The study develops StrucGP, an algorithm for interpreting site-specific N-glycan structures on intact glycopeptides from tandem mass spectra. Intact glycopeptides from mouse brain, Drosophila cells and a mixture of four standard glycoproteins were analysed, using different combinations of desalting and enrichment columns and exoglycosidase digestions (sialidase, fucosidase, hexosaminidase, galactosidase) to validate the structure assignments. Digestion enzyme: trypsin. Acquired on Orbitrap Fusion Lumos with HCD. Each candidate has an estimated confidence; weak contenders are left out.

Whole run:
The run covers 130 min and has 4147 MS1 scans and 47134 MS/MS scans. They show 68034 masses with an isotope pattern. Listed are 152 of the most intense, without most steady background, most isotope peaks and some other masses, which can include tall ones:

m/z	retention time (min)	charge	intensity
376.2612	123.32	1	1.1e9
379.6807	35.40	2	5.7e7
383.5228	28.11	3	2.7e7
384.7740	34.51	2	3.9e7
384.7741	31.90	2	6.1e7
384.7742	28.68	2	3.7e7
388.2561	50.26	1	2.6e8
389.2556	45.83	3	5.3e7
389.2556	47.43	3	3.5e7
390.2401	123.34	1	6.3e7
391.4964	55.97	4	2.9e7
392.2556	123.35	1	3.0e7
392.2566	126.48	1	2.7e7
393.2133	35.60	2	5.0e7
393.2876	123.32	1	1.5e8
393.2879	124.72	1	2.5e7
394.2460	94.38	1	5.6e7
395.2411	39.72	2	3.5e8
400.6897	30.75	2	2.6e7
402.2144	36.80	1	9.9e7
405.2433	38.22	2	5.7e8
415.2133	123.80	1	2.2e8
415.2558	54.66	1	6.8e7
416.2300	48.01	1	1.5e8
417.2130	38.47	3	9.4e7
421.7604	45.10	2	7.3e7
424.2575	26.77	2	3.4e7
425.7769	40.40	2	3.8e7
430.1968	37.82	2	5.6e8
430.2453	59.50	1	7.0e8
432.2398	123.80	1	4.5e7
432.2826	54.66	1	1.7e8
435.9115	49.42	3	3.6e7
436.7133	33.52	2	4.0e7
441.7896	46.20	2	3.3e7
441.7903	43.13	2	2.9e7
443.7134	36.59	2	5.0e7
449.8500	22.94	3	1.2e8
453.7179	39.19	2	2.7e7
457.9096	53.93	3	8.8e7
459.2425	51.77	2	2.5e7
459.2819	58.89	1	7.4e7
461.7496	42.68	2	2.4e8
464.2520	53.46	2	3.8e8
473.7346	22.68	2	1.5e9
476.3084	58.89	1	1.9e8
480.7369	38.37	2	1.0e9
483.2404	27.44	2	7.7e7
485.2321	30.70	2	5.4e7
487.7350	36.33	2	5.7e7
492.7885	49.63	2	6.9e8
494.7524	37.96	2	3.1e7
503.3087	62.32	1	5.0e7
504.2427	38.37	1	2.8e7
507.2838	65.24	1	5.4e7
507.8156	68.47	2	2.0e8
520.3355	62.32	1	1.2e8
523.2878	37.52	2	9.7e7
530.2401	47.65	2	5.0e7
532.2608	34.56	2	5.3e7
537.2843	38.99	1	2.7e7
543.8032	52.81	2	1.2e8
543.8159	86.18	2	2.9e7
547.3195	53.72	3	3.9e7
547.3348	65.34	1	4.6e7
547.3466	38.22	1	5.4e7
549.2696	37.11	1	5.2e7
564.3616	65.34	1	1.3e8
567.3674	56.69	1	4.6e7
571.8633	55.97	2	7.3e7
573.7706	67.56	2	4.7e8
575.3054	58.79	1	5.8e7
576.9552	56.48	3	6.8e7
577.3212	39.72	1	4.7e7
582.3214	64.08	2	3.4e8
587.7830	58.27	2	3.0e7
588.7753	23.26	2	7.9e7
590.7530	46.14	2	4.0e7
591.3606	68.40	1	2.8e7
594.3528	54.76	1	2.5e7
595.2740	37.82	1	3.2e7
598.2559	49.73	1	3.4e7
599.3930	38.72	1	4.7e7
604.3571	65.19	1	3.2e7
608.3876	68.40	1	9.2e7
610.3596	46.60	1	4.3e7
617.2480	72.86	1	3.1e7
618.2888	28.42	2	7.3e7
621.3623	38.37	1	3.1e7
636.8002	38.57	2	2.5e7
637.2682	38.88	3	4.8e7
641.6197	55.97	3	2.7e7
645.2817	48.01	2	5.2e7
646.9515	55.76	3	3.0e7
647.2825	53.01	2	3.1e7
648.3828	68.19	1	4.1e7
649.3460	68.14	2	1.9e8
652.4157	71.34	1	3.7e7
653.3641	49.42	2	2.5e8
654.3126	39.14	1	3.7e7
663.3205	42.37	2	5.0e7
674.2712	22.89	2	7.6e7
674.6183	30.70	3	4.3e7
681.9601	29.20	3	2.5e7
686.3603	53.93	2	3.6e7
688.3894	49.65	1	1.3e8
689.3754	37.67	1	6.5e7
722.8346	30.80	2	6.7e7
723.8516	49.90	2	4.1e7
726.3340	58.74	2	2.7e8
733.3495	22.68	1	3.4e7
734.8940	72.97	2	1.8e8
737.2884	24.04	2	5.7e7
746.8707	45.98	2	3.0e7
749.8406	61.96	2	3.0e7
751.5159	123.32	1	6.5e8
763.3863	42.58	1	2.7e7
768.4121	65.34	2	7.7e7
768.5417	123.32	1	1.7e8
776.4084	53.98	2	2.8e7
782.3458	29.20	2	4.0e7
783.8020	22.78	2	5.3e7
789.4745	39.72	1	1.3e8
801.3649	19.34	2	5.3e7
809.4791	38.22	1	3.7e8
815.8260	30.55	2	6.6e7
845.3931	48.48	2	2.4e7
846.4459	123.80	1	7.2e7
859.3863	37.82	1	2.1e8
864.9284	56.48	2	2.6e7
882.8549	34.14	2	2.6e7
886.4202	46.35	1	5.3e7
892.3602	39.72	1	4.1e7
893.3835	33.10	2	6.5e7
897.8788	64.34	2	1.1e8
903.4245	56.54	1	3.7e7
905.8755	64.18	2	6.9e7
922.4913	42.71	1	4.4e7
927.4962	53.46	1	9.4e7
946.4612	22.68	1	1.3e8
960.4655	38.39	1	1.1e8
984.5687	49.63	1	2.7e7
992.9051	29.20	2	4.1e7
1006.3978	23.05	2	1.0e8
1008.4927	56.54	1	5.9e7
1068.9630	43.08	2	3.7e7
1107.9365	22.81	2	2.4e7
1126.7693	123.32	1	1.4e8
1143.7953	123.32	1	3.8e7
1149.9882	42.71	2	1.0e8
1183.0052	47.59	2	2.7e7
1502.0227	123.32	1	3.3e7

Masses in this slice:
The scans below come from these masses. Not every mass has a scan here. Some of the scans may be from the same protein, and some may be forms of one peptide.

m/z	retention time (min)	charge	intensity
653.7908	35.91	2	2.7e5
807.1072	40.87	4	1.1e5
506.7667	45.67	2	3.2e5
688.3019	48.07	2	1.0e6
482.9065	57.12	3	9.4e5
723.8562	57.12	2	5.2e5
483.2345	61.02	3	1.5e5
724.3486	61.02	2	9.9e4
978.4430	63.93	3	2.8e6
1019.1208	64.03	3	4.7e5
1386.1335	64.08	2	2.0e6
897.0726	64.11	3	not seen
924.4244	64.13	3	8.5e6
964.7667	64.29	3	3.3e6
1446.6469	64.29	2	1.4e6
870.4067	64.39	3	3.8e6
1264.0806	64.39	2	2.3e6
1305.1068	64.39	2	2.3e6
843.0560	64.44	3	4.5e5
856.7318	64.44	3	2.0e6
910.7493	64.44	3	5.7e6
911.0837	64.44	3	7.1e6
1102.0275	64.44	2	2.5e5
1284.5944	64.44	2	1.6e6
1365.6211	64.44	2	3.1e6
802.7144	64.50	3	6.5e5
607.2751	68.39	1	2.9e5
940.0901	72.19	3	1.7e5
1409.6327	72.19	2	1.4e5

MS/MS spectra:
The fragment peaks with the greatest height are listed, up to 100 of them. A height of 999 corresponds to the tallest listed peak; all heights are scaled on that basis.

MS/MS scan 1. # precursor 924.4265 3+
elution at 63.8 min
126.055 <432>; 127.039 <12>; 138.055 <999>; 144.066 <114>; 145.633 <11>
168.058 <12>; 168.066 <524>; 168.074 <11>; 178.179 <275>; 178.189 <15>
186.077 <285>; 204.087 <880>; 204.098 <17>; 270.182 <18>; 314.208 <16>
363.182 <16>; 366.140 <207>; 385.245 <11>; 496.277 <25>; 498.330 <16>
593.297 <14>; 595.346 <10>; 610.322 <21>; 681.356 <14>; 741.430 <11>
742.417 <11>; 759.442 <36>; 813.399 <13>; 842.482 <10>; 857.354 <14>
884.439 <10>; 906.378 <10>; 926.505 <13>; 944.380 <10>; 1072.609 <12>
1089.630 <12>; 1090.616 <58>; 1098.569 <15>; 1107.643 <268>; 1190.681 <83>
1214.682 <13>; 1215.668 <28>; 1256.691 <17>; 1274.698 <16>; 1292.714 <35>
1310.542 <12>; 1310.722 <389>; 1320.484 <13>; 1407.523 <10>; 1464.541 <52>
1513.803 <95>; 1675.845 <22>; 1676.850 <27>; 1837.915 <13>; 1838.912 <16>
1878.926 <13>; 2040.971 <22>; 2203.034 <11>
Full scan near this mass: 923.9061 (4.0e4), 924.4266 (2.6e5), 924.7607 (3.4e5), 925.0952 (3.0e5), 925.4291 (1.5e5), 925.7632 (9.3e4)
Assignments: 138.055 is oxonium HexNAc fragment, 204.087 is oxonium HexNAc, 168.066 is oxonium HexNAc-2H2O, 1310.722 is Y1, 186.077 is oxonium HexNAc-H2O, 1107.643 is Y0, 366.140 is oxonium HexHexNAc, 144.066 is oxonium HexNAc fragment, 1513.803 is Y2, 759.442 is b(7), 1676.850 is Y3 iso1, 496.277 is y(4), 1675.845 is Y3, 610.322 is y(5), 314.208 is b(3), 498.330 is b(5), 1838.912 is Y4 iso1, 593.297 is y(5)-NH3, 681.356 is y(6), 1837.915 is Y4, 742.417 is b(7)-NH3, 741.430 is b(7)-H2O, 595.346 is b(6)-NH3, 842.482 is b(8)-H2O
Ranking:
1) VLTLAN(HexNAc5Hex4)FTTK | high
Source protein: Thy-1 membrane glycoprotein (Thy1, P01831)

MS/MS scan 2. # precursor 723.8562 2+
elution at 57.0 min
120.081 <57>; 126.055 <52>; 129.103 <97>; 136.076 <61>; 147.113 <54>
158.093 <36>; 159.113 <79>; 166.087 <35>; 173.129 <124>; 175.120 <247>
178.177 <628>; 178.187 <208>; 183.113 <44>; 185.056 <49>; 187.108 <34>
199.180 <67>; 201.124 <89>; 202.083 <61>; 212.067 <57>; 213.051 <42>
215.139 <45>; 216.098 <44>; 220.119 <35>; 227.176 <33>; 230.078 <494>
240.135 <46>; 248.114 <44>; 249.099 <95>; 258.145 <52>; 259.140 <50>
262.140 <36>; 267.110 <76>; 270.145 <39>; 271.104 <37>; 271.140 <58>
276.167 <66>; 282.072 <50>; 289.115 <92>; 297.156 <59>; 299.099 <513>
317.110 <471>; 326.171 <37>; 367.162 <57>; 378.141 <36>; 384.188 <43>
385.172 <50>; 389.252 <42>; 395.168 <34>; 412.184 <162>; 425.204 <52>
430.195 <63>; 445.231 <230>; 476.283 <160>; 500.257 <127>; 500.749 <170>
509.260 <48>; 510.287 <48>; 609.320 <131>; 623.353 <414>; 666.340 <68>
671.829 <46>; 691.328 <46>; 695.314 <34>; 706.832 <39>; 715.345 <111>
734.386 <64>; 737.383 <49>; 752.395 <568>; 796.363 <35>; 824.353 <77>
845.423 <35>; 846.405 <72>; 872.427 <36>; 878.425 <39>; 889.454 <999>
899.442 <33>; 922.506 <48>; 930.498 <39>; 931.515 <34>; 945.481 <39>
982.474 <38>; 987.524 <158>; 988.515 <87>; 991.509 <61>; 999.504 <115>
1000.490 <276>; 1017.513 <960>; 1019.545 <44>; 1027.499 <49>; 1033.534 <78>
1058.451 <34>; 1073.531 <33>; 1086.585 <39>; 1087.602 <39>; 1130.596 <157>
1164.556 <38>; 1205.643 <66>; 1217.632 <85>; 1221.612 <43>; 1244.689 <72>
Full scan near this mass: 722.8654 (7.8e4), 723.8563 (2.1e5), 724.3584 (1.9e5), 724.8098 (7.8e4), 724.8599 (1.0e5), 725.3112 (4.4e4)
Assignments: 889.454 is y(7), 1017.513 is y(8), 752.395 is y(6), 299.099 is b(3)-H2O, 230.078 is b(2), 317.110 is b(3), 623.353 is y(5), 1000.490 is y(8)-NH3, 175.120 is y(1), 445.231 is y(7)²⁺, 500.749 is y(8)-NH3²⁺, 412.184 is b(4)-H2O, 476.283 is y(4), 1130.596 is y(9), 609.320 is y(10)²⁺, 500.257 is y(8)-H2O²⁺, 173.129 is SI-CO internal, 999.504 is y(8)-H2O, 715.345 is precursor-NH3²⁺, 249.099 is HE-H2O internal, 289.115 is a(3), 201.124 is SI internal, 1217.632 is y(10), 824.353 is b(7), 267.110 is HE internal, 666.340 is y(11)²⁺, 276.167 is y(2), 734.386 is y(6)-H2O, 430.195 is b(4), 202.083 is a(2), 212.067 is b(2)-H2O, 120.081 is Imm-F, 259.140 is y(2)-NH3, 509.260 is y(8)²⁺, 215.139 is LT internal, 183.113 is SI-H2O internal, 213.051 is b(2)-NH3, 389.252 is y(3), 158.093 is y(1)-NH3, 872.427 is y(7)-NH3, 796.363 is a(7), 395.168 is QHE internal, 695.314 is b(6), 1058.451 is b(9)
Ranking:
1) DNSIQHEFSLTR | very high
Source protein: Thy-1 membrane glycoprotein (Thy1, P01831)
Likely interfering peptide: ASVTVGGEQISAIGR [z=2] - 258.145 is b(3), 930.498 is y(9), 987.524 is y(10), 1086.585 is y(11)

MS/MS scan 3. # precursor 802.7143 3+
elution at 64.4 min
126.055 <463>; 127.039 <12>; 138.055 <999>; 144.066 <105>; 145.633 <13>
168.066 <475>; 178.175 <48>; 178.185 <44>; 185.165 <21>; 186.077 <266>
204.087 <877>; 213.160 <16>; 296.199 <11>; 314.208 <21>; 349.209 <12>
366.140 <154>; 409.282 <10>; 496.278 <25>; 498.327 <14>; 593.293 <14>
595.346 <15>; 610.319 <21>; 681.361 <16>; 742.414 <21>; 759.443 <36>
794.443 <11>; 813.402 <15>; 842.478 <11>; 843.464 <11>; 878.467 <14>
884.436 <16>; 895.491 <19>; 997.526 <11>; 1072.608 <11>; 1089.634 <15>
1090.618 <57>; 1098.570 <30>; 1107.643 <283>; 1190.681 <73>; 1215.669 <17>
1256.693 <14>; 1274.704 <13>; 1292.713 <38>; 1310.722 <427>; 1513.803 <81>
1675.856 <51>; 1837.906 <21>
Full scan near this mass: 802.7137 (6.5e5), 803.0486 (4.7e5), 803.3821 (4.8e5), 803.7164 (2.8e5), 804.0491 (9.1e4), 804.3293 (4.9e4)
Assignments: 138.055 is oxonium HexNAc fragment, 204.087 is oxonium HexNAc, 168.066 is oxonium HexNAc-2H2O, 1310.722 is Y1, 1107.643 is Y0, 186.077 is oxonium HexNAc-H2O, 366.140 is oxonium HexHexNAc, 144.066 is oxonium HexNAc fragment, 1513.803 is Y2, 1675.856 is Y3, 759.443 is b(7), 496.278 is y(4), 1837.906 is Y4, 742.414 is b(7)-NH3, 610.319 is y(5), 185.165 is a(2), 314.208 is b(3), 895.491 is y(8), 681.361 is y(6), 213.160 is b(2), 595.346 is b(6)-NH3, 498.327 is b(5), 593.293 is y(5)-NH3, 878.467 is y(8)-NH3, 349.209 is y(3), 843.464 is b(8)-NH3, 794.443 is y(7), 842.478 is b(8)-H2O, 296.199 is b(3)-H2O, 409.282 is b(4)-H2O
Ranking:
1) VLTLAN(HexNAc4Hex3)FTTK | high
Source protein: Thy-1 membrane glycoprotein (Thy1, P01831)

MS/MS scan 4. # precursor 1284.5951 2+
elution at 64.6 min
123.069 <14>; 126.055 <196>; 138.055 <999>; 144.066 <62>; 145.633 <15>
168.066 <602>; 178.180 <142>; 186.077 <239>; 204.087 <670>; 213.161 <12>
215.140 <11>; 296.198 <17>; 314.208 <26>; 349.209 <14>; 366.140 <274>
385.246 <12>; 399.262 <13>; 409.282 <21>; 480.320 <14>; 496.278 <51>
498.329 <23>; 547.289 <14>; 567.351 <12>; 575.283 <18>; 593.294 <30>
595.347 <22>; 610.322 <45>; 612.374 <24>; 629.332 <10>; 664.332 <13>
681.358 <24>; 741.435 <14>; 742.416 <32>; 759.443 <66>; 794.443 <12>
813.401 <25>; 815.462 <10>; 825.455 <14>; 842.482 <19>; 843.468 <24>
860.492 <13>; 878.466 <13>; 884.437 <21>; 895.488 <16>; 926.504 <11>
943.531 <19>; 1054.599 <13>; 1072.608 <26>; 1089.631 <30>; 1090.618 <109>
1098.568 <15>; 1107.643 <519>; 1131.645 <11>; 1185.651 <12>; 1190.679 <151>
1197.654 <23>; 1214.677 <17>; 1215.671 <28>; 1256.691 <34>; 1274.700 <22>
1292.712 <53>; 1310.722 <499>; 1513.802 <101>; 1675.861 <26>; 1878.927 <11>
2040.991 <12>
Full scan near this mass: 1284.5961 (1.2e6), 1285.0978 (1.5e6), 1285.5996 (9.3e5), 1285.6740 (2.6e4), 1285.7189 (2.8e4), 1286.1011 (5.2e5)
Assignments: 138.055 is oxonium HexNAc fragment, 204.087 is oxonium HexNAc, 168.066 is oxonium HexNAc-2H2O, 1107.643 is Y0, 1310.722 is Y1, 366.140 is oxonium HexHexNAc, 186.077 is oxonium HexNAc-H2O, 1513.802 is Y2, 759.443 is b(7), 144.066 is oxonium HexNAc fragment, 496.278 is y(4), 610.322 is y(5), 742.416 is b(7)-NH3, 593.294 is y(5)-NH3, 314.208 is b(3), 1675.861 is Y3, 843.468 is b(8)-NH3, 681.358 is y(6), 612.374 is b(6), 498.329 is b(5), 595.347 is b(6)-NH3, 409.282 is b(4)-H2O, 943.531 is b(9)-H2O, 842.482 is b(8)-H2O, 296.198 is b(3)-H2O, 895.488 is y(8), 741.435 is b(7)-H2O, 349.209 is y(3), 480.320 is b(5)-H2O, 878.466 is y(8)-NH3, 664.332 is y(6)-NH3, 399.262 is LTLA internal, 860.492 is b(8), 794.443 is y(7), 213.161 is b(2), 215.140 is LT internal
Ranking:
1) VLTLAN(HexNAc4Hex4)FTTK | high
Source protein: Thy-1 membrane glycoprotein (Thy1, P01831)

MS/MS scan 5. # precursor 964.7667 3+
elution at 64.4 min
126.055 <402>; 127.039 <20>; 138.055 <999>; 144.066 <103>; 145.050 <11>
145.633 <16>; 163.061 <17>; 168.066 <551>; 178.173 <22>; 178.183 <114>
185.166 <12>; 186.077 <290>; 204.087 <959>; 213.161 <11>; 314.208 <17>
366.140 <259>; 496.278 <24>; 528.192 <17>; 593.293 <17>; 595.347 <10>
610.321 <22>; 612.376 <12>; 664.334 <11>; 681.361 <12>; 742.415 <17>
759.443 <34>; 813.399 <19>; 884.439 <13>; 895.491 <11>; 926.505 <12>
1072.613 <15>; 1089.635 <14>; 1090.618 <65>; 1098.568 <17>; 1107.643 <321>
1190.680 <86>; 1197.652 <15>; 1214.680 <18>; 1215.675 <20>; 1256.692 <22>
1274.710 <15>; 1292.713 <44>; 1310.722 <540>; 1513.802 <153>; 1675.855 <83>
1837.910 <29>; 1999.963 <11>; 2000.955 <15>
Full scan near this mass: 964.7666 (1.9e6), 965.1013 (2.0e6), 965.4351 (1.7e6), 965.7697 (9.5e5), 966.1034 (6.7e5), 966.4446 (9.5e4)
Assignments: 138.055 is oxonium HexNAc fragment, 204.087 is oxonium HexNAc, 168.066 is oxonium HexNAc-2H2O, 1310.722 is Y1, 1107.643 is Y0, 186.077 is oxonium HexNAc-H2O, 366.140 is oxonium HexHexNAc, 1513.802 is Y2, 144.066 is oxonium HexNAc fragment, 1675.855 is Y3, 759.443 is b(7), 1837.910 is Y4, 496.278 is y(4), 610.321 is y(5), 528.192 is oxonium Hex2HexNAc, 742.415 is b(7)-NH3, 314.208 is b(3), 593.293 is y(5)-NH3, 2000.955 is Y5 iso1, 185.166 is a(2), 612.376 is b(6), 681.361 is y(6), 1999.963 is Y5, 213.161 is b(2), 895.491 is y(8), 664.334 is y(6)-NH3, 595.347 is b(6)-NH3
Ranking:
1) VLTLAN(HexNAc4Hex6)FTTK | high
Source protein: Thy-1 membrane glycoprotein (Thy1, P01831)

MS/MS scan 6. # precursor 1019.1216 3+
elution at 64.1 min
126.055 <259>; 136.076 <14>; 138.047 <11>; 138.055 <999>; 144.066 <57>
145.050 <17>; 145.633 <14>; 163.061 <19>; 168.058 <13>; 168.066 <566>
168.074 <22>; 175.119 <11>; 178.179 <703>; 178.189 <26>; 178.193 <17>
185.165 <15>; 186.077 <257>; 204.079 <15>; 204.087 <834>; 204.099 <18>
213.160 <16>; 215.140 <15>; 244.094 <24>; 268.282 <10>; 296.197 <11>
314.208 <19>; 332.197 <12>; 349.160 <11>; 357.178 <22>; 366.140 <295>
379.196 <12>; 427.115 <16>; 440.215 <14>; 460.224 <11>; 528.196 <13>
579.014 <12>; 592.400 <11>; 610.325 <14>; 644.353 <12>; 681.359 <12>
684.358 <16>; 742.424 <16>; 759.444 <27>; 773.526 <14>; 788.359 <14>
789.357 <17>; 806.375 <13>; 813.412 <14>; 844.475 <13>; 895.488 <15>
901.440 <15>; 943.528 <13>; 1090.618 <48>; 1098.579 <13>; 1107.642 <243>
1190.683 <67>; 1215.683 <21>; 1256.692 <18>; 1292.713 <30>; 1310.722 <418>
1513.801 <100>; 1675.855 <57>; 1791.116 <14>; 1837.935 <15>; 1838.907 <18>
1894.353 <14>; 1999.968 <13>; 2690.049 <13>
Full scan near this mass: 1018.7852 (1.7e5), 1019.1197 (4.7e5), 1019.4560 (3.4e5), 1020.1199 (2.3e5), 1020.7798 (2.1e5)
Assignments: 138.055 is oxonium HexNAc fragment, 204.087 is oxonium HexNAc, 168.066 is oxonium HexNAc-2H2O, 1310.722 is Y1, 366.140 is oxonium HexHexNAc, 186.077 is oxonium HexNAc-H2O, 1107.642 is Y0, 1513.801 is Y2, 144.066 is oxonium HexNAc fragment, 1675.855 is Y3, 759.444 is b(7), 314.208 is b(3), 213.160 is b(2), 215.140 is LT internal, 895.488 is y(8), 185.165 is a(2), 610.325 is y(5), 1999.968 is Y5, 943.528 is b(9)-H2O, 528.196 is oxonium Hex2HexNAc, 681.359 is y(6), 296.197 is b(3)-H2O
Ranking:
1) VLTLAN(HexNAc4Hex7)FTTK as its M+1 isotope | high
Source protein: Thy-1 membrane glycoprotein (Thy1, P01831)

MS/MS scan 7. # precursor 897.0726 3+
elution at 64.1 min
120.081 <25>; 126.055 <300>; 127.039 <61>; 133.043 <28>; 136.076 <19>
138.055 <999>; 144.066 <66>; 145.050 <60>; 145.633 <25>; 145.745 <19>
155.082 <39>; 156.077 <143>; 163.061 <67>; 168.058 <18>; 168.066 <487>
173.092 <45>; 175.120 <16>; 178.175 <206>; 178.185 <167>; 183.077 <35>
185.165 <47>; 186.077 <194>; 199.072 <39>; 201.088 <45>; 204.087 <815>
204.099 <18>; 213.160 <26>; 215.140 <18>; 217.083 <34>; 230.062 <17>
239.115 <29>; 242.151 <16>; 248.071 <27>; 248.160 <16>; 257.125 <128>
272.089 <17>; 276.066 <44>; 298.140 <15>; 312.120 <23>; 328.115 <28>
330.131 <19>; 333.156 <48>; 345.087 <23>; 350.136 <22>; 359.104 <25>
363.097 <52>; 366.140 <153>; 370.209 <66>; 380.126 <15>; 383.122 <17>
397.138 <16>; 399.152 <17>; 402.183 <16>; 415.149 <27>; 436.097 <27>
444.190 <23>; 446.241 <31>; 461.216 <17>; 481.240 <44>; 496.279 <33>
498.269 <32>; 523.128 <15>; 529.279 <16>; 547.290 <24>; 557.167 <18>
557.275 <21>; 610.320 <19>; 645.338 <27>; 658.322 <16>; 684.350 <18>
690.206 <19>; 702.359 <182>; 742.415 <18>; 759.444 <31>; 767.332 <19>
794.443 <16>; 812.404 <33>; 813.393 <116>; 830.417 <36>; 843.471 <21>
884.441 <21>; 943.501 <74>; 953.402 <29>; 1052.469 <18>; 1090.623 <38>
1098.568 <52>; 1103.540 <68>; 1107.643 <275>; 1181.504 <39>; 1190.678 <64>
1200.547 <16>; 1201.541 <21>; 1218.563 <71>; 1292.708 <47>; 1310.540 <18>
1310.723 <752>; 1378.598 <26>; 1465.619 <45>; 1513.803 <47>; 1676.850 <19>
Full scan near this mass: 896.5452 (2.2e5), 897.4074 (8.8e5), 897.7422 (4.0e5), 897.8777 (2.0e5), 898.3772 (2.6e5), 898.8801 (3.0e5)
Assignments: 138.055 is oxonium HexNAc fragment, 204.087 is oxonium HexNAc, 1310.723 is Y1, 168.066 is oxonium HexNAc-2H2O, 1107.643 is Y0, 186.077 is oxonium HexNAc-H2O, 366.140 is oxonium HexHexNAc, 144.066 is oxonium HexNAc fragment, 333.156 is ANF internal, 185.165 is a(2), 1513.803 is Y2, 496.279 is y(4), 446.241 is LANF internal, 759.444 is b(7), 213.160 is b(2), 120.081 is Imm-F, 843.471 is b(8)-NH3, 610.320 is y(5), 742.415 is b(7)-NH3, 215.140 is LT internal, 794.443 is y(7), 248.160 is y(2)
Ranking:
1) VLTLAN(HexNAc3Hex6)FTTK | high
Source protein: Thy-1 membrane glycoprotein (Thy1, P01831)

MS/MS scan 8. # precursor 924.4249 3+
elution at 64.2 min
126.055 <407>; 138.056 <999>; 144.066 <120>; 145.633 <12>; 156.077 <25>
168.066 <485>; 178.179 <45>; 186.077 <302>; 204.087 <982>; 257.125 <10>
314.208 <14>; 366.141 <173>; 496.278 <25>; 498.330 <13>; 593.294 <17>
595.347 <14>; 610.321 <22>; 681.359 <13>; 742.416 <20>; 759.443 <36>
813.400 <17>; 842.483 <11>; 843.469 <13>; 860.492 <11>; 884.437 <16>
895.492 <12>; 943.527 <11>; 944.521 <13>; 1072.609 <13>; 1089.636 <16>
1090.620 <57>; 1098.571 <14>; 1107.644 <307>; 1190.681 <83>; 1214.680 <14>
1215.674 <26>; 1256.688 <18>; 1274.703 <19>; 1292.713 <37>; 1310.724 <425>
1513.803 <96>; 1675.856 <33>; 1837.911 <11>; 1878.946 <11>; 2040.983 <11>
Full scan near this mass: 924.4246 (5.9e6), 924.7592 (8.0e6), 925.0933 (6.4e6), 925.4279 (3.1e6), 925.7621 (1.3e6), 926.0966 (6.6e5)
Assignments: 138.056 is oxonium HexNAc fragment, 204.087 is oxonium HexNAc, 168.066 is oxonium HexNAc-2H2O, 1310.724 is Y1, 1107.644 is Y0, 186.077 is oxonium HexNAc-H2O, 366.141 is oxonium HexHexNAc, 144.066 is oxonium HexNAc fragment, 1513.803 is Y2, 759.443 is b(7), 1675.856 is Y3, 496.278 is y(4), 610.321 is y(5), 742.416 is b(7)-NH3, 593.294 is y(5)-NH3, 314.208 is b(3), 595.347 is b(6)-NH3, 681.359 is y(6), 498.330 is b(5), 843.469 is b(8)-NH3, 895.492 is y(8), 842.483 is b(8)-H2O, 860.492 is b(8), 1837.911 is Y4, 943.527 is b(9)-H2O
Ranking:
1) VLTLAN(HexNAc5Hex4)FTTK | high
Source protein: Thy-1 membrane glycoprotein (Thy1, P01831)

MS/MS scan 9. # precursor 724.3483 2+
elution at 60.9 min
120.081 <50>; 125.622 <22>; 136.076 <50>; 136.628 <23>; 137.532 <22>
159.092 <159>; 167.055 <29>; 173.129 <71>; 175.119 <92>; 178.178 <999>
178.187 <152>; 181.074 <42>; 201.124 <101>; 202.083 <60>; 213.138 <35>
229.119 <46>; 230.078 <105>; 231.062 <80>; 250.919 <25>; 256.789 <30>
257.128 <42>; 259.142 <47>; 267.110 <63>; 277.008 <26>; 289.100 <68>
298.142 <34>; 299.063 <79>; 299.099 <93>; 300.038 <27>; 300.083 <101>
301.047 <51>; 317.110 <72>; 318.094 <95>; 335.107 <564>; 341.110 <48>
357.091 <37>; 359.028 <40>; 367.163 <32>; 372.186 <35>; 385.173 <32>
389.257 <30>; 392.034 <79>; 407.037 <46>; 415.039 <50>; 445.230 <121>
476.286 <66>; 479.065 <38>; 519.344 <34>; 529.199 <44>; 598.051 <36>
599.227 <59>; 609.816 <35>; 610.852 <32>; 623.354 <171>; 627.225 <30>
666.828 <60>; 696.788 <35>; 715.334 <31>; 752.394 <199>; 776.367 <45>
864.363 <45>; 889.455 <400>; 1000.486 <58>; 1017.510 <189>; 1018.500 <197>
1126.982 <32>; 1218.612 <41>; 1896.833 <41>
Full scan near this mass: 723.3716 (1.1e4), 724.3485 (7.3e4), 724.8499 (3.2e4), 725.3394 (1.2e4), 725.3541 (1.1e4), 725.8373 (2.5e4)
Compared with scan 2, the neutral mass is about 0.98 Da heavier. Shared peaks include that scan's b(3), y(1), y(3), y(4), y(5), y(6), y(7) and y(7)²⁺. Moved by the same mass, divided by the ion's charge: that scan's y(8) to 1018.500, y(10) to 1218.612, y(10)²⁺ to 609.816, y(11)²⁺ to 666.828.
Assignments: 889.455 is y(7), 752.394 is y(6), 1018.500 is y(8), 623.354 is y(5), 445.230 is y(7)²⁺, 230.078 is b(2), 300.083 is b(3)-NH3, 299.099 is b(3)-H2O, 175.119 is y(1), 317.110 is b(3), 476.286 is y(4), 202.083 is a(2), 666.828 is y(11)²⁺, 1000.486 is y(8)-H2O, 120.081 is Imm-F, 259.142 is y(2)-NH3, 1218.612 is y(10), 609.816 is y(10)²⁺, 715.334 is precursor-H2O²⁺, 389.257 is y(3)
Ranking:
1) DNSIQ(deam)HEFSLTR | very high
Source protein: Thy-1 membrane glycoprotein (Thy1, P01831)

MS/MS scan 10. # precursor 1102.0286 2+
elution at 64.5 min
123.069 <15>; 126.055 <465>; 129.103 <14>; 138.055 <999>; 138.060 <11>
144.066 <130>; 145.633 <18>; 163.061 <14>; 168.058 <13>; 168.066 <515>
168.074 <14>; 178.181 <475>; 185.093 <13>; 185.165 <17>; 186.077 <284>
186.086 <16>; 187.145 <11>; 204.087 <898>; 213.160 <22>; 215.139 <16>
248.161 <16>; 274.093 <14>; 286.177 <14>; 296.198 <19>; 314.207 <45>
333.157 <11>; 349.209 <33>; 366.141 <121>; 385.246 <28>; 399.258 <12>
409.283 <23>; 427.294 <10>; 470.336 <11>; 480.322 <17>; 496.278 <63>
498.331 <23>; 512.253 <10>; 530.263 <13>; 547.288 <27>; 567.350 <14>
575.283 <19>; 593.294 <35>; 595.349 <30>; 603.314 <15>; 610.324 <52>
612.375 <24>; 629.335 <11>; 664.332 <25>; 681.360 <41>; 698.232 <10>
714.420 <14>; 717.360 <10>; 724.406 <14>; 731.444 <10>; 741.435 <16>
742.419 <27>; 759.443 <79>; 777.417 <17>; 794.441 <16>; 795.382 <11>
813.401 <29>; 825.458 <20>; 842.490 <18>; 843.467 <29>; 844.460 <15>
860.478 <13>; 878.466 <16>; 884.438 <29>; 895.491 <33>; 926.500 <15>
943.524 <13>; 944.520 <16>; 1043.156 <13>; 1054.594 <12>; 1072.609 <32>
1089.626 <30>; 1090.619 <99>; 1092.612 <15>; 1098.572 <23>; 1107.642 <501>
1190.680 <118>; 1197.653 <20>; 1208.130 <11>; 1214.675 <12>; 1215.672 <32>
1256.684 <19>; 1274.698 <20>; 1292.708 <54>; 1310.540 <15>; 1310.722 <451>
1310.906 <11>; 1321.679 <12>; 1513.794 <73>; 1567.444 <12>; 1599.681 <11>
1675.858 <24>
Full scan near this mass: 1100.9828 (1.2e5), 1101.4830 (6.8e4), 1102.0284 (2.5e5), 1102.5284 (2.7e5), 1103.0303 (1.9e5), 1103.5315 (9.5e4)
Assignments: 138.055 is oxonium HexNAc fragment, 204.087 is oxonium HexNAc, 168.066 is oxonium HexNAc-2H2O, 1107.642 is Y0, 1310.722 is Y1, 186.077 is oxonium HexNAc-H2O, 144.066 is oxonium HexNAc fragment, 366.141 is oxonium HexHexNAc, 759.443 is b(7), 1513.794 is Y2, 496.278 is y(4), 610.324 is y(5), 314.207 is b(3), 681.360 is y(6), 593.294 is y(5)-NH3, 349.209 is y(3), 895.491 is y(8), 595.349 is b(6)-NH3, 843.467 is b(8)-NH3, 742.419 is b(7)-NH3, 664.332 is y(6)-NH3, 1675.858 is Y3, 612.375 is b(6), 409.283 is b(4)-H2O, 498.331 is b(5), 213.160 is b(2), 296.198 is b(3)-H2O, 185.165 is a(2), 480.322 is b(5)-H2O, 777.417 is y(7)-NH3, 248.161 is y(2), 741.435 is b(7)-H2O, 215.139 is LT internal, 186.086 is AN internal, 794.441 is y(7), 878.466 is y(8)-NH3, 944.520 is b(9)-NH3, 286.177 is TLA internal, 129.103 is y(1)-H2O, 943.524 is b(9)-H2O, 399.258 is LTLA internal, 187.145 is LT-CO internal, 470.336 is a(5), 333.157 is ANF internal, 427.294 is b(4), 731.444 is a(7)
Ranking:
1) VLTLAN(HexNAc3Hex3)FTTK | high
Source protein: Thy-1 membrane glycoprotein (Thy1, P01831)

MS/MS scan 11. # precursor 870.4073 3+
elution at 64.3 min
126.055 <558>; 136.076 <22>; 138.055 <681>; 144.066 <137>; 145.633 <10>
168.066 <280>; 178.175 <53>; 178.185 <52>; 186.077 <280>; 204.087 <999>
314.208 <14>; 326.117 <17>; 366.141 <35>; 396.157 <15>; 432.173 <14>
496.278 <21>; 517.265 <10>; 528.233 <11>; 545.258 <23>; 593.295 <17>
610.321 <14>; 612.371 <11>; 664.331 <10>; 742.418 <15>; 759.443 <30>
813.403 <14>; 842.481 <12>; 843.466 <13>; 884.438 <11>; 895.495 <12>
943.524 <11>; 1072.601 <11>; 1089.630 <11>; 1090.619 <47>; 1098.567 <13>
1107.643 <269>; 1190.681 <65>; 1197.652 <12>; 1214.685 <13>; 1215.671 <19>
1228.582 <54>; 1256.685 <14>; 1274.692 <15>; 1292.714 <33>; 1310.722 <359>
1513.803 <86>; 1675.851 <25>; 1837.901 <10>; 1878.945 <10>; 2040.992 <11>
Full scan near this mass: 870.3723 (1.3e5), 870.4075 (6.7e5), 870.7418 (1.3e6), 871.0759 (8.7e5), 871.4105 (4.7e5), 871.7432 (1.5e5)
Assignments: 204.087 is oxonium HexNAc, 138.055 is oxonium HexNAc fragment, 1310.722 is Y1, 168.066 is oxonium HexNAc-2H2O, 186.077 is oxonium HexNAc-H2O, 1107.643 is Y0, 144.066 is oxonium HexNAc fragment, 1513.803 is Y2, 366.141 is oxonium HexHexNAc, 759.443 is b(7), 1675.851 is Y3, 496.278 is y(4), 593.295 is y(5)-NH3, 742.418 is b(7)-NH3, 314.208 is b(3), 610.321 is y(5), 843.466 is b(8)-NH3, 895.495 is y(8), 842.481 is b(8)-H2O, 612.371 is b(6), 943.524 is b(9)-H2O, 664.331 is y(6)-NH3, 1837.901 is Y4
Ranking:
1) VLTLAN(HexNAc5Hex3)FTTK | high
Source protein: Thy-1 membrane glycoprotein (Thy1, P01831)

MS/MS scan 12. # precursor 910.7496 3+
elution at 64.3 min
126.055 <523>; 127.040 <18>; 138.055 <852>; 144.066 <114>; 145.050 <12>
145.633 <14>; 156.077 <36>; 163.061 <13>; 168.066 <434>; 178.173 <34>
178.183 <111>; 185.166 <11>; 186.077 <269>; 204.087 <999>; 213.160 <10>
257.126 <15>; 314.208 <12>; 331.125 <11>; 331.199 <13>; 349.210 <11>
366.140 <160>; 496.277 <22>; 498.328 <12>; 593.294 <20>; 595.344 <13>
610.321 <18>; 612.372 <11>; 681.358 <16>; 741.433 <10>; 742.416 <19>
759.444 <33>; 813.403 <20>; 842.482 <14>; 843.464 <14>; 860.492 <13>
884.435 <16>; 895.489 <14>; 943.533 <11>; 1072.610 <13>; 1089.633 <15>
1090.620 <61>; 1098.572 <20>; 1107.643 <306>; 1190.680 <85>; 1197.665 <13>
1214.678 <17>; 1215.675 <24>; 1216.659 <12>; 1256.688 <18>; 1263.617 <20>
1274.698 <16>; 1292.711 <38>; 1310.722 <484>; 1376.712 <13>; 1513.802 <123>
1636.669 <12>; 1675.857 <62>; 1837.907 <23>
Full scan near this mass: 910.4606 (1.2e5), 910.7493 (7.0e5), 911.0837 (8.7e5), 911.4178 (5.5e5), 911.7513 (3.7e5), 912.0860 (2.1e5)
Assignments: 204.087 is oxonium HexNAc, 138.055 is oxonium HexNAc fragment, 1310.722 is Y1, 168.066 is oxonium HexNAc-2H2O, 1107.643 is Y0, 186.077 is oxonium HexNAc-H2O, 366.140 is oxonium HexHexNAc, 1513.802 is Y2, 144.066 is oxonium HexNAc fragment, 1675.857 is Y3, 759.444 is b(7), 1837.907 is Y4, 496.277 is y(4), 593.294 is y(5)-NH3, 742.416 is b(7)-NH3, 610.321 is y(5), 681.358 is y(6), 895.489 is y(8), 843.464 is b(8)-NH3, 842.482 is b(8)-H2O, 860.492 is b(8), 595.344 is b(6)-NH3, 331.199 is y(3)-H2O, 314.208 is b(3), 498.328 is b(5), 185.166 is a(2), 612.372 is b(6), 349.210 is y(3), 943.533 is b(9)-H2O, 741.433 is b(7)-H2O, 213.160 is b(2)
Ranking:
1) VLTLAN(HexNAc4Hex5)FTTK | high
Source protein: Thy-1 membrane glycoprotein (Thy1, P01831)

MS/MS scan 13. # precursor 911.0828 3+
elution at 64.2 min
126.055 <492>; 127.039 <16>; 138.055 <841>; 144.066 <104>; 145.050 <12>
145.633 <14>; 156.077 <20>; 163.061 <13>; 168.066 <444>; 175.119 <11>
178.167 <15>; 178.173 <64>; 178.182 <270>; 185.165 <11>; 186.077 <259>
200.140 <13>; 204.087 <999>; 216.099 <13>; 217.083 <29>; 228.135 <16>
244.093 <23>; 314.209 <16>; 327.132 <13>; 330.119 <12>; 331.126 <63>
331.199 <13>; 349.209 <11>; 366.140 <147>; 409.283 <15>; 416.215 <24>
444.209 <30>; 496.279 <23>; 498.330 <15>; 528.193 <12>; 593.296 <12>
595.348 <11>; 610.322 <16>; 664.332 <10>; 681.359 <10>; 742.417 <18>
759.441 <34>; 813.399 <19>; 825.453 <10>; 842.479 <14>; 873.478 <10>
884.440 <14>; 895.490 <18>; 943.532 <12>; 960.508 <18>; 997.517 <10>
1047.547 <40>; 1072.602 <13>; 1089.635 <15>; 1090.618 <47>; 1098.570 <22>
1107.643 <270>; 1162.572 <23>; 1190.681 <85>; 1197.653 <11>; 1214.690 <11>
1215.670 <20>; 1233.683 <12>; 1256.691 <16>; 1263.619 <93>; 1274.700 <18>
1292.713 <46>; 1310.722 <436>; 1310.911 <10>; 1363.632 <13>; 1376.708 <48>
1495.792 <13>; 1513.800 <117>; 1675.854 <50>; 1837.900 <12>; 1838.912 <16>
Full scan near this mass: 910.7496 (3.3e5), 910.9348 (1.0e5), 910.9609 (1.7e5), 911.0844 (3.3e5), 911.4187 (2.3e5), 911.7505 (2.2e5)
Assignments: 204.087 is oxonium HexNAc, 138.055 is oxonium HexNAc fragment, 168.066 is oxonium HexNAc-2H2O, 1310.722 is Y1, 1107.643 is Y0, 186.077 is oxonium HexNAc-H2O, 366.140 is oxonium HexHexNAc, 1513.800 is Y2, 144.066 is oxonium HexNAc fragment, 1675.854 is Y3, 759.441 is b(7), 496.279 is y(4), 895.490 is y(8), 742.417 is b(7)-NH3, 610.322 is y(5), 314.209 is b(3), 1838.912 is Y4 iso1, 498.330 is b(5), 409.283 is b(4)-H2O, 842.479 is b(8)-H2O, 331.199 is y(3)-H2O, 1837.900 is Y4, 943.532 is b(9)-H2O, 528.193 is oxonium Hex2HexNAc, 593.296 is y(5)-NH3, 185.165 is a(2), 349.209 is y(3), 595.348 is b(6)-NH3, 681.359 is y(6), 664.332 is y(6)-NH3
Ranking:
1) VLTLAN(HexNAc4Hex5)FTTK as its M+1 isotope | high
Source protein: Thy-1 membrane glycoprotein (Thy1, P01831)

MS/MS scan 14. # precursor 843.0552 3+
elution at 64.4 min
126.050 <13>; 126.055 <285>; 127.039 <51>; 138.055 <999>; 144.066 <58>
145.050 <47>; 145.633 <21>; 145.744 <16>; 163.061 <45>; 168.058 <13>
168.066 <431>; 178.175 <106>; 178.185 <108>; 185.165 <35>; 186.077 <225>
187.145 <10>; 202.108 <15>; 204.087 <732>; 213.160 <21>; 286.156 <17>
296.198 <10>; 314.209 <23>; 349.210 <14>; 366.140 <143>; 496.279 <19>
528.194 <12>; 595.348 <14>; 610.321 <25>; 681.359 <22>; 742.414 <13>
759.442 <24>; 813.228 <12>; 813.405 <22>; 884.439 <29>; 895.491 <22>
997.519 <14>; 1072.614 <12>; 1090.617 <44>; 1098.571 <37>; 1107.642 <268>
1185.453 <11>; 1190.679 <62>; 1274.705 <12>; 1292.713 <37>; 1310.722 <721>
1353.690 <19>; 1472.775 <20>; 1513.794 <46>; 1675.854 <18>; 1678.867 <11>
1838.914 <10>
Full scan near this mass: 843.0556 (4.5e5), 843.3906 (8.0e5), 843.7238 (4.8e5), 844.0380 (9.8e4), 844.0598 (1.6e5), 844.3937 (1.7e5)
Assignments: 138.055 is oxonium HexNAc fragment, 204.087 is oxonium HexNAc, 1310.722 is Y1, 168.066 is oxonium HexNAc-2H2O, 1107.642 is Y0, 186.077 is oxonium HexNAc-H2O, 366.140 is oxonium HexHexNAc, 144.066 is oxonium HexNAc fragment, 1513.794 is Y2, 185.165 is a(2), 610.321 is y(5), 759.442 is b(7), 314.209 is b(3), 895.491 is y(8), 681.359 is y(6), 213.160 is b(2), 496.279 is y(4), 1675.854 is Y3, 595.348 is b(6)-NH3, 349.210 is y(3), 742.414 is b(7)-NH3, 528.194 is oxonium Hex2HexNAc, 296.198 is b(3)-H2O
Ranking:
1) VLTLAN(HexNAc3Hex5)FTTK | high
Source protein: Thy-1 membrane glycoprotein (Thy1, P01831)

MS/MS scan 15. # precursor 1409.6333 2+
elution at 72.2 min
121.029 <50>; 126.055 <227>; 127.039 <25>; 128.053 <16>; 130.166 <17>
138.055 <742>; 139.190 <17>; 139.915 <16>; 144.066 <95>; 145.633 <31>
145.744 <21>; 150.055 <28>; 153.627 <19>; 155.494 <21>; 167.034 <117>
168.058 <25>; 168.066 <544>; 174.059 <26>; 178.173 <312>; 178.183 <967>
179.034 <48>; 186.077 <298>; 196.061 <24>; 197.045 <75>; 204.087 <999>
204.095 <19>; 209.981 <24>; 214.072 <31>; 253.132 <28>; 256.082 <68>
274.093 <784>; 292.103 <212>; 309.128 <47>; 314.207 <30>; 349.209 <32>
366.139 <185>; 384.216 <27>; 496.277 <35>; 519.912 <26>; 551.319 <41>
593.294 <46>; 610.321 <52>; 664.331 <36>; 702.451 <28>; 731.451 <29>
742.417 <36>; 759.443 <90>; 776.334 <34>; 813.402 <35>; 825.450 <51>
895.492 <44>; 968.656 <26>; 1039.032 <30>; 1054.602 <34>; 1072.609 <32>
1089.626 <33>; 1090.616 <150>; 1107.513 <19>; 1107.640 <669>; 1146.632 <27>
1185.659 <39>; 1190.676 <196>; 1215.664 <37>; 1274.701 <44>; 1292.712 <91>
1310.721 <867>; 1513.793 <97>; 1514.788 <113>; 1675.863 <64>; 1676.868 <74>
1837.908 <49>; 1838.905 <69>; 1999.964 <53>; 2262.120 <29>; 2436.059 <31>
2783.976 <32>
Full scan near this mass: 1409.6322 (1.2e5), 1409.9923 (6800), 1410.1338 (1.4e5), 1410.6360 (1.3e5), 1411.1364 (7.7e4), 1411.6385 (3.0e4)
Assignments: 204.087 is oxonium HexNAc, 1310.721 is Y1, 274.093 is oxonium NeuAc-H2O, 138.055 is oxonium HexNAc fragment, 1107.640 is Y0, 168.066 is oxonium HexNAc-2H2O, 186.077 is oxonium HexNAc-H2O, 292.103 is oxonium NeuAc, 366.139 is oxonium HexHexNAc, 1514.788 is Y2 iso1, 1513.793 is Y2, 144.066 is oxonium HexNAc fragment, 759.443 is b(7), 1676.868 is Y3 iso1, 1838.905 is Y4 iso1, 1675.863 is Y3, 1999.964 is Y5, 610.321 is y(5), 1837.908 is Y4, 593.294 is y(5)-NH3, 895.492 is y(8), 664.331 is y(6)-NH3, 742.417 is b(7)-NH3, 496.277 is y(4), 349.209 is y(3), 314.207 is b(3), 731.451 is a(7)
Ranking:
1) VLTLANFTTK with an N-glycan of about 1711 Da, composition not settled | high
Source protein: Thy-1 membrane glycoprotein (Thy1, P01831)

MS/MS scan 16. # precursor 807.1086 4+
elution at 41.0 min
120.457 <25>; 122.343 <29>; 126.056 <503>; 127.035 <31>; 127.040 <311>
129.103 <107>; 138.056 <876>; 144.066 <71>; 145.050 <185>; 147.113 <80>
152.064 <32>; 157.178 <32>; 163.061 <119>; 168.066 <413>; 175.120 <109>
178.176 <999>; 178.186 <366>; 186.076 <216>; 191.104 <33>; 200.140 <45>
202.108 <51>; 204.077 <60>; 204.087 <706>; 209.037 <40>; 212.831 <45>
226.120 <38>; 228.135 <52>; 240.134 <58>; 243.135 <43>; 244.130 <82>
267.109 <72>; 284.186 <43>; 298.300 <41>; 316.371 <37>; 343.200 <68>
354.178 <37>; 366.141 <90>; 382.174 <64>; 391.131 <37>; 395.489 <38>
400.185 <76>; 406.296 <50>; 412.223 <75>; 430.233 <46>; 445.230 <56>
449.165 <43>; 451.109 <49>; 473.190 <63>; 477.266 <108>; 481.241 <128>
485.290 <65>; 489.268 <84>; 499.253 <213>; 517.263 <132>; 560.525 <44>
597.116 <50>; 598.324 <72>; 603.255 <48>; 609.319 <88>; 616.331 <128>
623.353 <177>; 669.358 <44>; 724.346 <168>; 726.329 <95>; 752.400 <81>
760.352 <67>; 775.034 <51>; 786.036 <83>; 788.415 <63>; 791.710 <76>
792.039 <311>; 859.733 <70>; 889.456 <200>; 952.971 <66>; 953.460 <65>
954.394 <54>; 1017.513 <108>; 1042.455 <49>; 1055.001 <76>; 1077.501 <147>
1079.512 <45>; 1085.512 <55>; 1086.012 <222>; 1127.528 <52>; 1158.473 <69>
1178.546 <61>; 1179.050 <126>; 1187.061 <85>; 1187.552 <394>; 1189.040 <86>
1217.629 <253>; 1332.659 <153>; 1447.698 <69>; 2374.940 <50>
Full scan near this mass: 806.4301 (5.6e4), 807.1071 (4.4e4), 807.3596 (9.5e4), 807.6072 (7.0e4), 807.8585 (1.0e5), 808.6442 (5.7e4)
Assignments: 138.056 is oxonium HexNAc fragment, 204.087 is oxonium HexNAc, 168.066 is oxonium HexNAc-2H2O, 792.039 is Y1³⁺ iso1, 1217.629 is y(10), 1086.012 is Y0²⁺ iso1, 186.076 is oxonium HexNAc-H2O, 889.456 is y(7), 623.353 is y(5), 724.346 is b(6), 175.120 is y(1), 1017.513 is y(8), 366.141 is oxonium HexHexNAc, 609.319 is y(10)²⁺, 1187.061 is Y1²⁺, 752.400 is y(6), 791.710 is Y1³⁺, 267.109 is b(2), 144.066 is oxonium HexNAc fragment, 445.230 is y(7)²⁺, 1085.512 is Y0²⁺
Ranking:
1) HEN(HexNAc2Hex4)NTKDNSIQHEFSLTR as its M+1 isotope | high
Source protein: Thy-1 membrane glycoprotein (Thy1, P01831)

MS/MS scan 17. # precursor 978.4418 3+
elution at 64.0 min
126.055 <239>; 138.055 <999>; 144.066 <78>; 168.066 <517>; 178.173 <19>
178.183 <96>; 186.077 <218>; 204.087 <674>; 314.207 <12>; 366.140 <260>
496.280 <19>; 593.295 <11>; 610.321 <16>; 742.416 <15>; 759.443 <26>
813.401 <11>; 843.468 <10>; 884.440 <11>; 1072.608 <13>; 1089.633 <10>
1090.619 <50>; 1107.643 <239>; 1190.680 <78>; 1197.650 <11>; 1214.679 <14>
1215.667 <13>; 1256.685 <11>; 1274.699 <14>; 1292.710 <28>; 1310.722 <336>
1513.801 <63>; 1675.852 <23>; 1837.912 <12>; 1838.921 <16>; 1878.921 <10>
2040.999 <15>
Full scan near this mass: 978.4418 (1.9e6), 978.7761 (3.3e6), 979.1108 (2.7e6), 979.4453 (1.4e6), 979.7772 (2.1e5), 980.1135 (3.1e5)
Assignments: 138.055 is oxonium HexNAc fragment, 204.087 is oxonium HexNAc, 168.066 is oxonium HexNAc-2H2O, 1310.722 is Y1, 366.140 is oxonium HexHexNAc, 1107.643 is Y0, 186.077 is oxonium HexNAc-H2O, 144.066 is oxonium HexNAc fragment, 1513.801 is Y2, 759.443 is b(7), 1675.852 is Y3, 496.280 is y(4), 1838.921 is Y4 iso1, 610.321 is y(5), 742.416 is b(7)-NH3, 314.207 is b(3), 1837.912 is Y4, 593.295 is y(5)-NH3, 843.468 is b(8)-NH3
Ranking:
1) VLTLAN(HexNAc5Hex5)FTTK | high
Source protein: Thy-1 membrane glycoprotein (Thy1, P01831)

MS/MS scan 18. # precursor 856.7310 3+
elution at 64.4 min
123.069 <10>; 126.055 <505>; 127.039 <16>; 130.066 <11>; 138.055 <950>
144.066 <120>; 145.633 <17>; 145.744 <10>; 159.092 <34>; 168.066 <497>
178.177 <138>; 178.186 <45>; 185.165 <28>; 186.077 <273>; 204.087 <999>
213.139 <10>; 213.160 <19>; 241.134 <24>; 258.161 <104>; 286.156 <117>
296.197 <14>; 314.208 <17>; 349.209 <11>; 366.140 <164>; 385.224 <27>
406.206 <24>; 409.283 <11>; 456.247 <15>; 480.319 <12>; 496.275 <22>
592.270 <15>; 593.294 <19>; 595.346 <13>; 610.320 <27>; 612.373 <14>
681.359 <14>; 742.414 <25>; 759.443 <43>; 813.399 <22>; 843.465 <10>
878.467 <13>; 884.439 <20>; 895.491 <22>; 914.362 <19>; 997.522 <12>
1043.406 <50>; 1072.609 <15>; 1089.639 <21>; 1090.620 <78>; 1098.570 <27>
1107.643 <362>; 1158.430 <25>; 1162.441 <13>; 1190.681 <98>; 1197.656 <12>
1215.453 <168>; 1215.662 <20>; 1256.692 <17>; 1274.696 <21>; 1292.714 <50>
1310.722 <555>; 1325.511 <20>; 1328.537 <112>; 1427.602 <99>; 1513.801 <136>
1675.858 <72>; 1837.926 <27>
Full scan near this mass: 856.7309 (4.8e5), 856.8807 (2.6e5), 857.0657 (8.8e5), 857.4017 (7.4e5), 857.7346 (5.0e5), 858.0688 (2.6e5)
Assignments: 204.087 is oxonium HexNAc, 138.055 is oxonium HexNAc fragment, 1310.722 is Y1, 168.066 is oxonium HexNAc-2H2O, 1107.643 is Y0, 186.077 is oxonium HexNAc-H2O, 366.140 is oxonium HexHexNAc, 1513.801 is Y2, 144.066 is oxonium HexNAc fragment, 1675.858 is Y3, 759.443 is b(7), 185.165 is a(2), 610.320 is y(5), 1837.926 is Y4, 742.414 is b(7)-NH3, 496.275 is y(4), 895.491 is y(8), 593.294 is y(5)-NH3, 213.160 is b(2), 314.208 is b(3), 296.197 is b(3)-H2O, 612.373 is b(6), 681.359 is y(6), 878.467 is y(8)-NH3, 595.346 is b(6)-NH3, 480.319 is b(5)-H2O, 409.283 is b(4)-H2O, 349.209 is y(3), 843.465 is b(8)-NH3
Ranking:
1) VLTLAN(HexNAc4Hex4)FTTK | high
Source protein: Thy-1 membrane glycoprotein (Thy1, P01831)

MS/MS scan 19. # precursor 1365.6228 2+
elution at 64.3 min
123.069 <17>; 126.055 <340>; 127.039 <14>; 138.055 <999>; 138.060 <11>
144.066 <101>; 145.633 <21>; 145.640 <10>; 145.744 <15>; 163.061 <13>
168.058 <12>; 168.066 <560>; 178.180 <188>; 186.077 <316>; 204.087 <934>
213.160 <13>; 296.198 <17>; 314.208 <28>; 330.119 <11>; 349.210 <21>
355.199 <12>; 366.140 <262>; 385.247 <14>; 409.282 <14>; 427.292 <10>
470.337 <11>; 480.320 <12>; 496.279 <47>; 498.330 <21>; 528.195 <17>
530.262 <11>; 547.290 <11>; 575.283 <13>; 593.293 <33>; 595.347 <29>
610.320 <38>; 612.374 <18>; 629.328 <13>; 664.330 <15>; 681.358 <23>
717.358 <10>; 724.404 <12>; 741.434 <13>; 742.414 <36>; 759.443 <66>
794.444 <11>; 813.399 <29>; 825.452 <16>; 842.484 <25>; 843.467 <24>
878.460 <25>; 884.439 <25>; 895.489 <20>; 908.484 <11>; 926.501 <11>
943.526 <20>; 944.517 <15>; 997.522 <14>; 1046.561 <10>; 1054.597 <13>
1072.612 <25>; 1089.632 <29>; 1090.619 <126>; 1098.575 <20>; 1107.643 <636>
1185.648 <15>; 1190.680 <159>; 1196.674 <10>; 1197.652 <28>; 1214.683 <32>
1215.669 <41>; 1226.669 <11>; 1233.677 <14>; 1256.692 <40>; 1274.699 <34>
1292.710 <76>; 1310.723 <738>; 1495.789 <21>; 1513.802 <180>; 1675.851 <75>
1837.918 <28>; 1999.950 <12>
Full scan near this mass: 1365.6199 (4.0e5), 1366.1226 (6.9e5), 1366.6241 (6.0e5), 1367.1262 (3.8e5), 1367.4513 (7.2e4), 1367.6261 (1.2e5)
Assignments: 138.055 is oxonium HexNAc fragment, 204.087 is oxonium HexNAc, 1310.723 is Y1, 1107.643 is Y0, 168.066 is oxonium HexNAc-2H2O, 186.077 is oxonium HexNAc-H2O, 366.140 is oxonium HexHexNAc, 1513.802 is Y2, 144.066 is oxonium HexNAc fragment, 1675.851 is Y3, 759.443 is b(7), 496.279 is y(4), 610.320 is y(5), 742.414 is b(7)-NH3, 593.293 is y(5)-NH3, 595.347 is b(6)-NH3, 1837.918 is Y4, 314.208 is b(3), 842.484 is b(8)-H2O, 878.460 is y(8)-NH3, 843.467 is b(8)-NH3, 681.358 is y(6), 498.330 is b(5), 349.210 is y(3), 895.489 is y(8), 943.526 is b(9)-H2O, 612.374 is b(6), 528.195 is oxonium Hex2HexNAc, 296.198 is b(3)-H2O, 944.517 is b(9)-NH3, 664.330 is y(6)-NH3, 409.282 is b(4)-H2O, 213.160 is b(2), 741.434 is b(7)-H2O, 480.320 is b(5)-H2O, 1999.950 is Y5, 470.337 is a(5), 794.444 is y(7), 427.292 is b(4)
Ranking:
1) VLTLAN(HexNAc4Hex5)FTTK | high
Source protein: Thy-1 membrane glycoprotein (Thy1, P01831)

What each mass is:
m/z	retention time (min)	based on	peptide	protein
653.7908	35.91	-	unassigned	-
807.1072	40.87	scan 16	HEN(HexNAc2Hex4)NTKDNSIQHEFSLTR as its M+1 isotope	Thy1
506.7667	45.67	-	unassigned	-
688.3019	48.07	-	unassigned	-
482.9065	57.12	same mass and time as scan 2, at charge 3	DNSIQHEFSLTR	Thy1
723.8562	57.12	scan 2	DNSIQHEFSLTR	Thy1
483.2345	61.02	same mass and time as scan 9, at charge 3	DNSIQ(deam)HEFSLTR	Thy1
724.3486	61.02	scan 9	DNSIQ(deam)HEFSLTR	Thy1
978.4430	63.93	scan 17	VLTLAN(HexNAc5Hex5)FTTK	Thy1
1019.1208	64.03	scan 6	VLTLAN(HexNAc4Hex7)FTTK as its M+1 isotope	Thy1
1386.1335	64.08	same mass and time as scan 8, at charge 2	VLTLAN(HexNAc5Hex4)FTTK	Thy1
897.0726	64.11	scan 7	VLTLAN(HexNAc3Hex6)FTTK	Thy1
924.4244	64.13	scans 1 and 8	VLTLAN(HexNAc5Hex4)FTTK	Thy1
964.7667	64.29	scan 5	VLTLAN(HexNAc4Hex6)FTTK	Thy1
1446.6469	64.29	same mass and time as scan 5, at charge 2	VLTLAN(HexNAc4Hex6)FTTK	Thy1
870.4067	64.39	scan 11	VLTLAN(HexNAc5Hex3)FTTK	Thy1
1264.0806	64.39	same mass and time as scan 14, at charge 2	VLTLAN(HexNAc3Hex5)FTTK	Thy1
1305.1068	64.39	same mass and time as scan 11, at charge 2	VLTLAN(HexNAc5Hex3)FTTK	Thy1
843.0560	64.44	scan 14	VLTLAN(HexNAc3Hex5)FTTK	Thy1
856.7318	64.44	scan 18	VLTLAN(HexNAc4Hex4)FTTK	Thy1
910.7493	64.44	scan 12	VLTLAN(HexNAc4Hex5)FTTK	Thy1
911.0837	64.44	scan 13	VLTLAN(HexNAc4Hex5)FTTK as its M+1 isotope	Thy1
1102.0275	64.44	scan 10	VLTLAN(HexNAc3Hex3)FTTK	Thy1
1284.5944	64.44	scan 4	VLTLAN(HexNAc4Hex4)FTTK	Thy1
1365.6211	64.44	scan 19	VLTLAN(HexNAc4Hex5)FTTK	Thy1
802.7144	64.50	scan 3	VLTLAN(HexNAc4Hex3)FTTK	Thy1
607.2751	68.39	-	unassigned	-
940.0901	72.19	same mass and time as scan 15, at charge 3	VLTLANFTTK plus an N-glycan near 1711 Da; its composition is open	Thy1
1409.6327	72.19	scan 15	VLTLANFTTK, glycosylated (about 1711 Da of glycan, composition uncertain)	Thy1

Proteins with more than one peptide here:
- Scans 1, 2, 3, 4, 5, 6, 7, 8, 9, 10, 11, 12, 13, 14, 15, 16, 17, 18 and 19: 3 peptides of Thy-1 membrane glycoprotein (Thy1, P01831). These scans cover residues 40-57 and 89-98 of its 162 residues.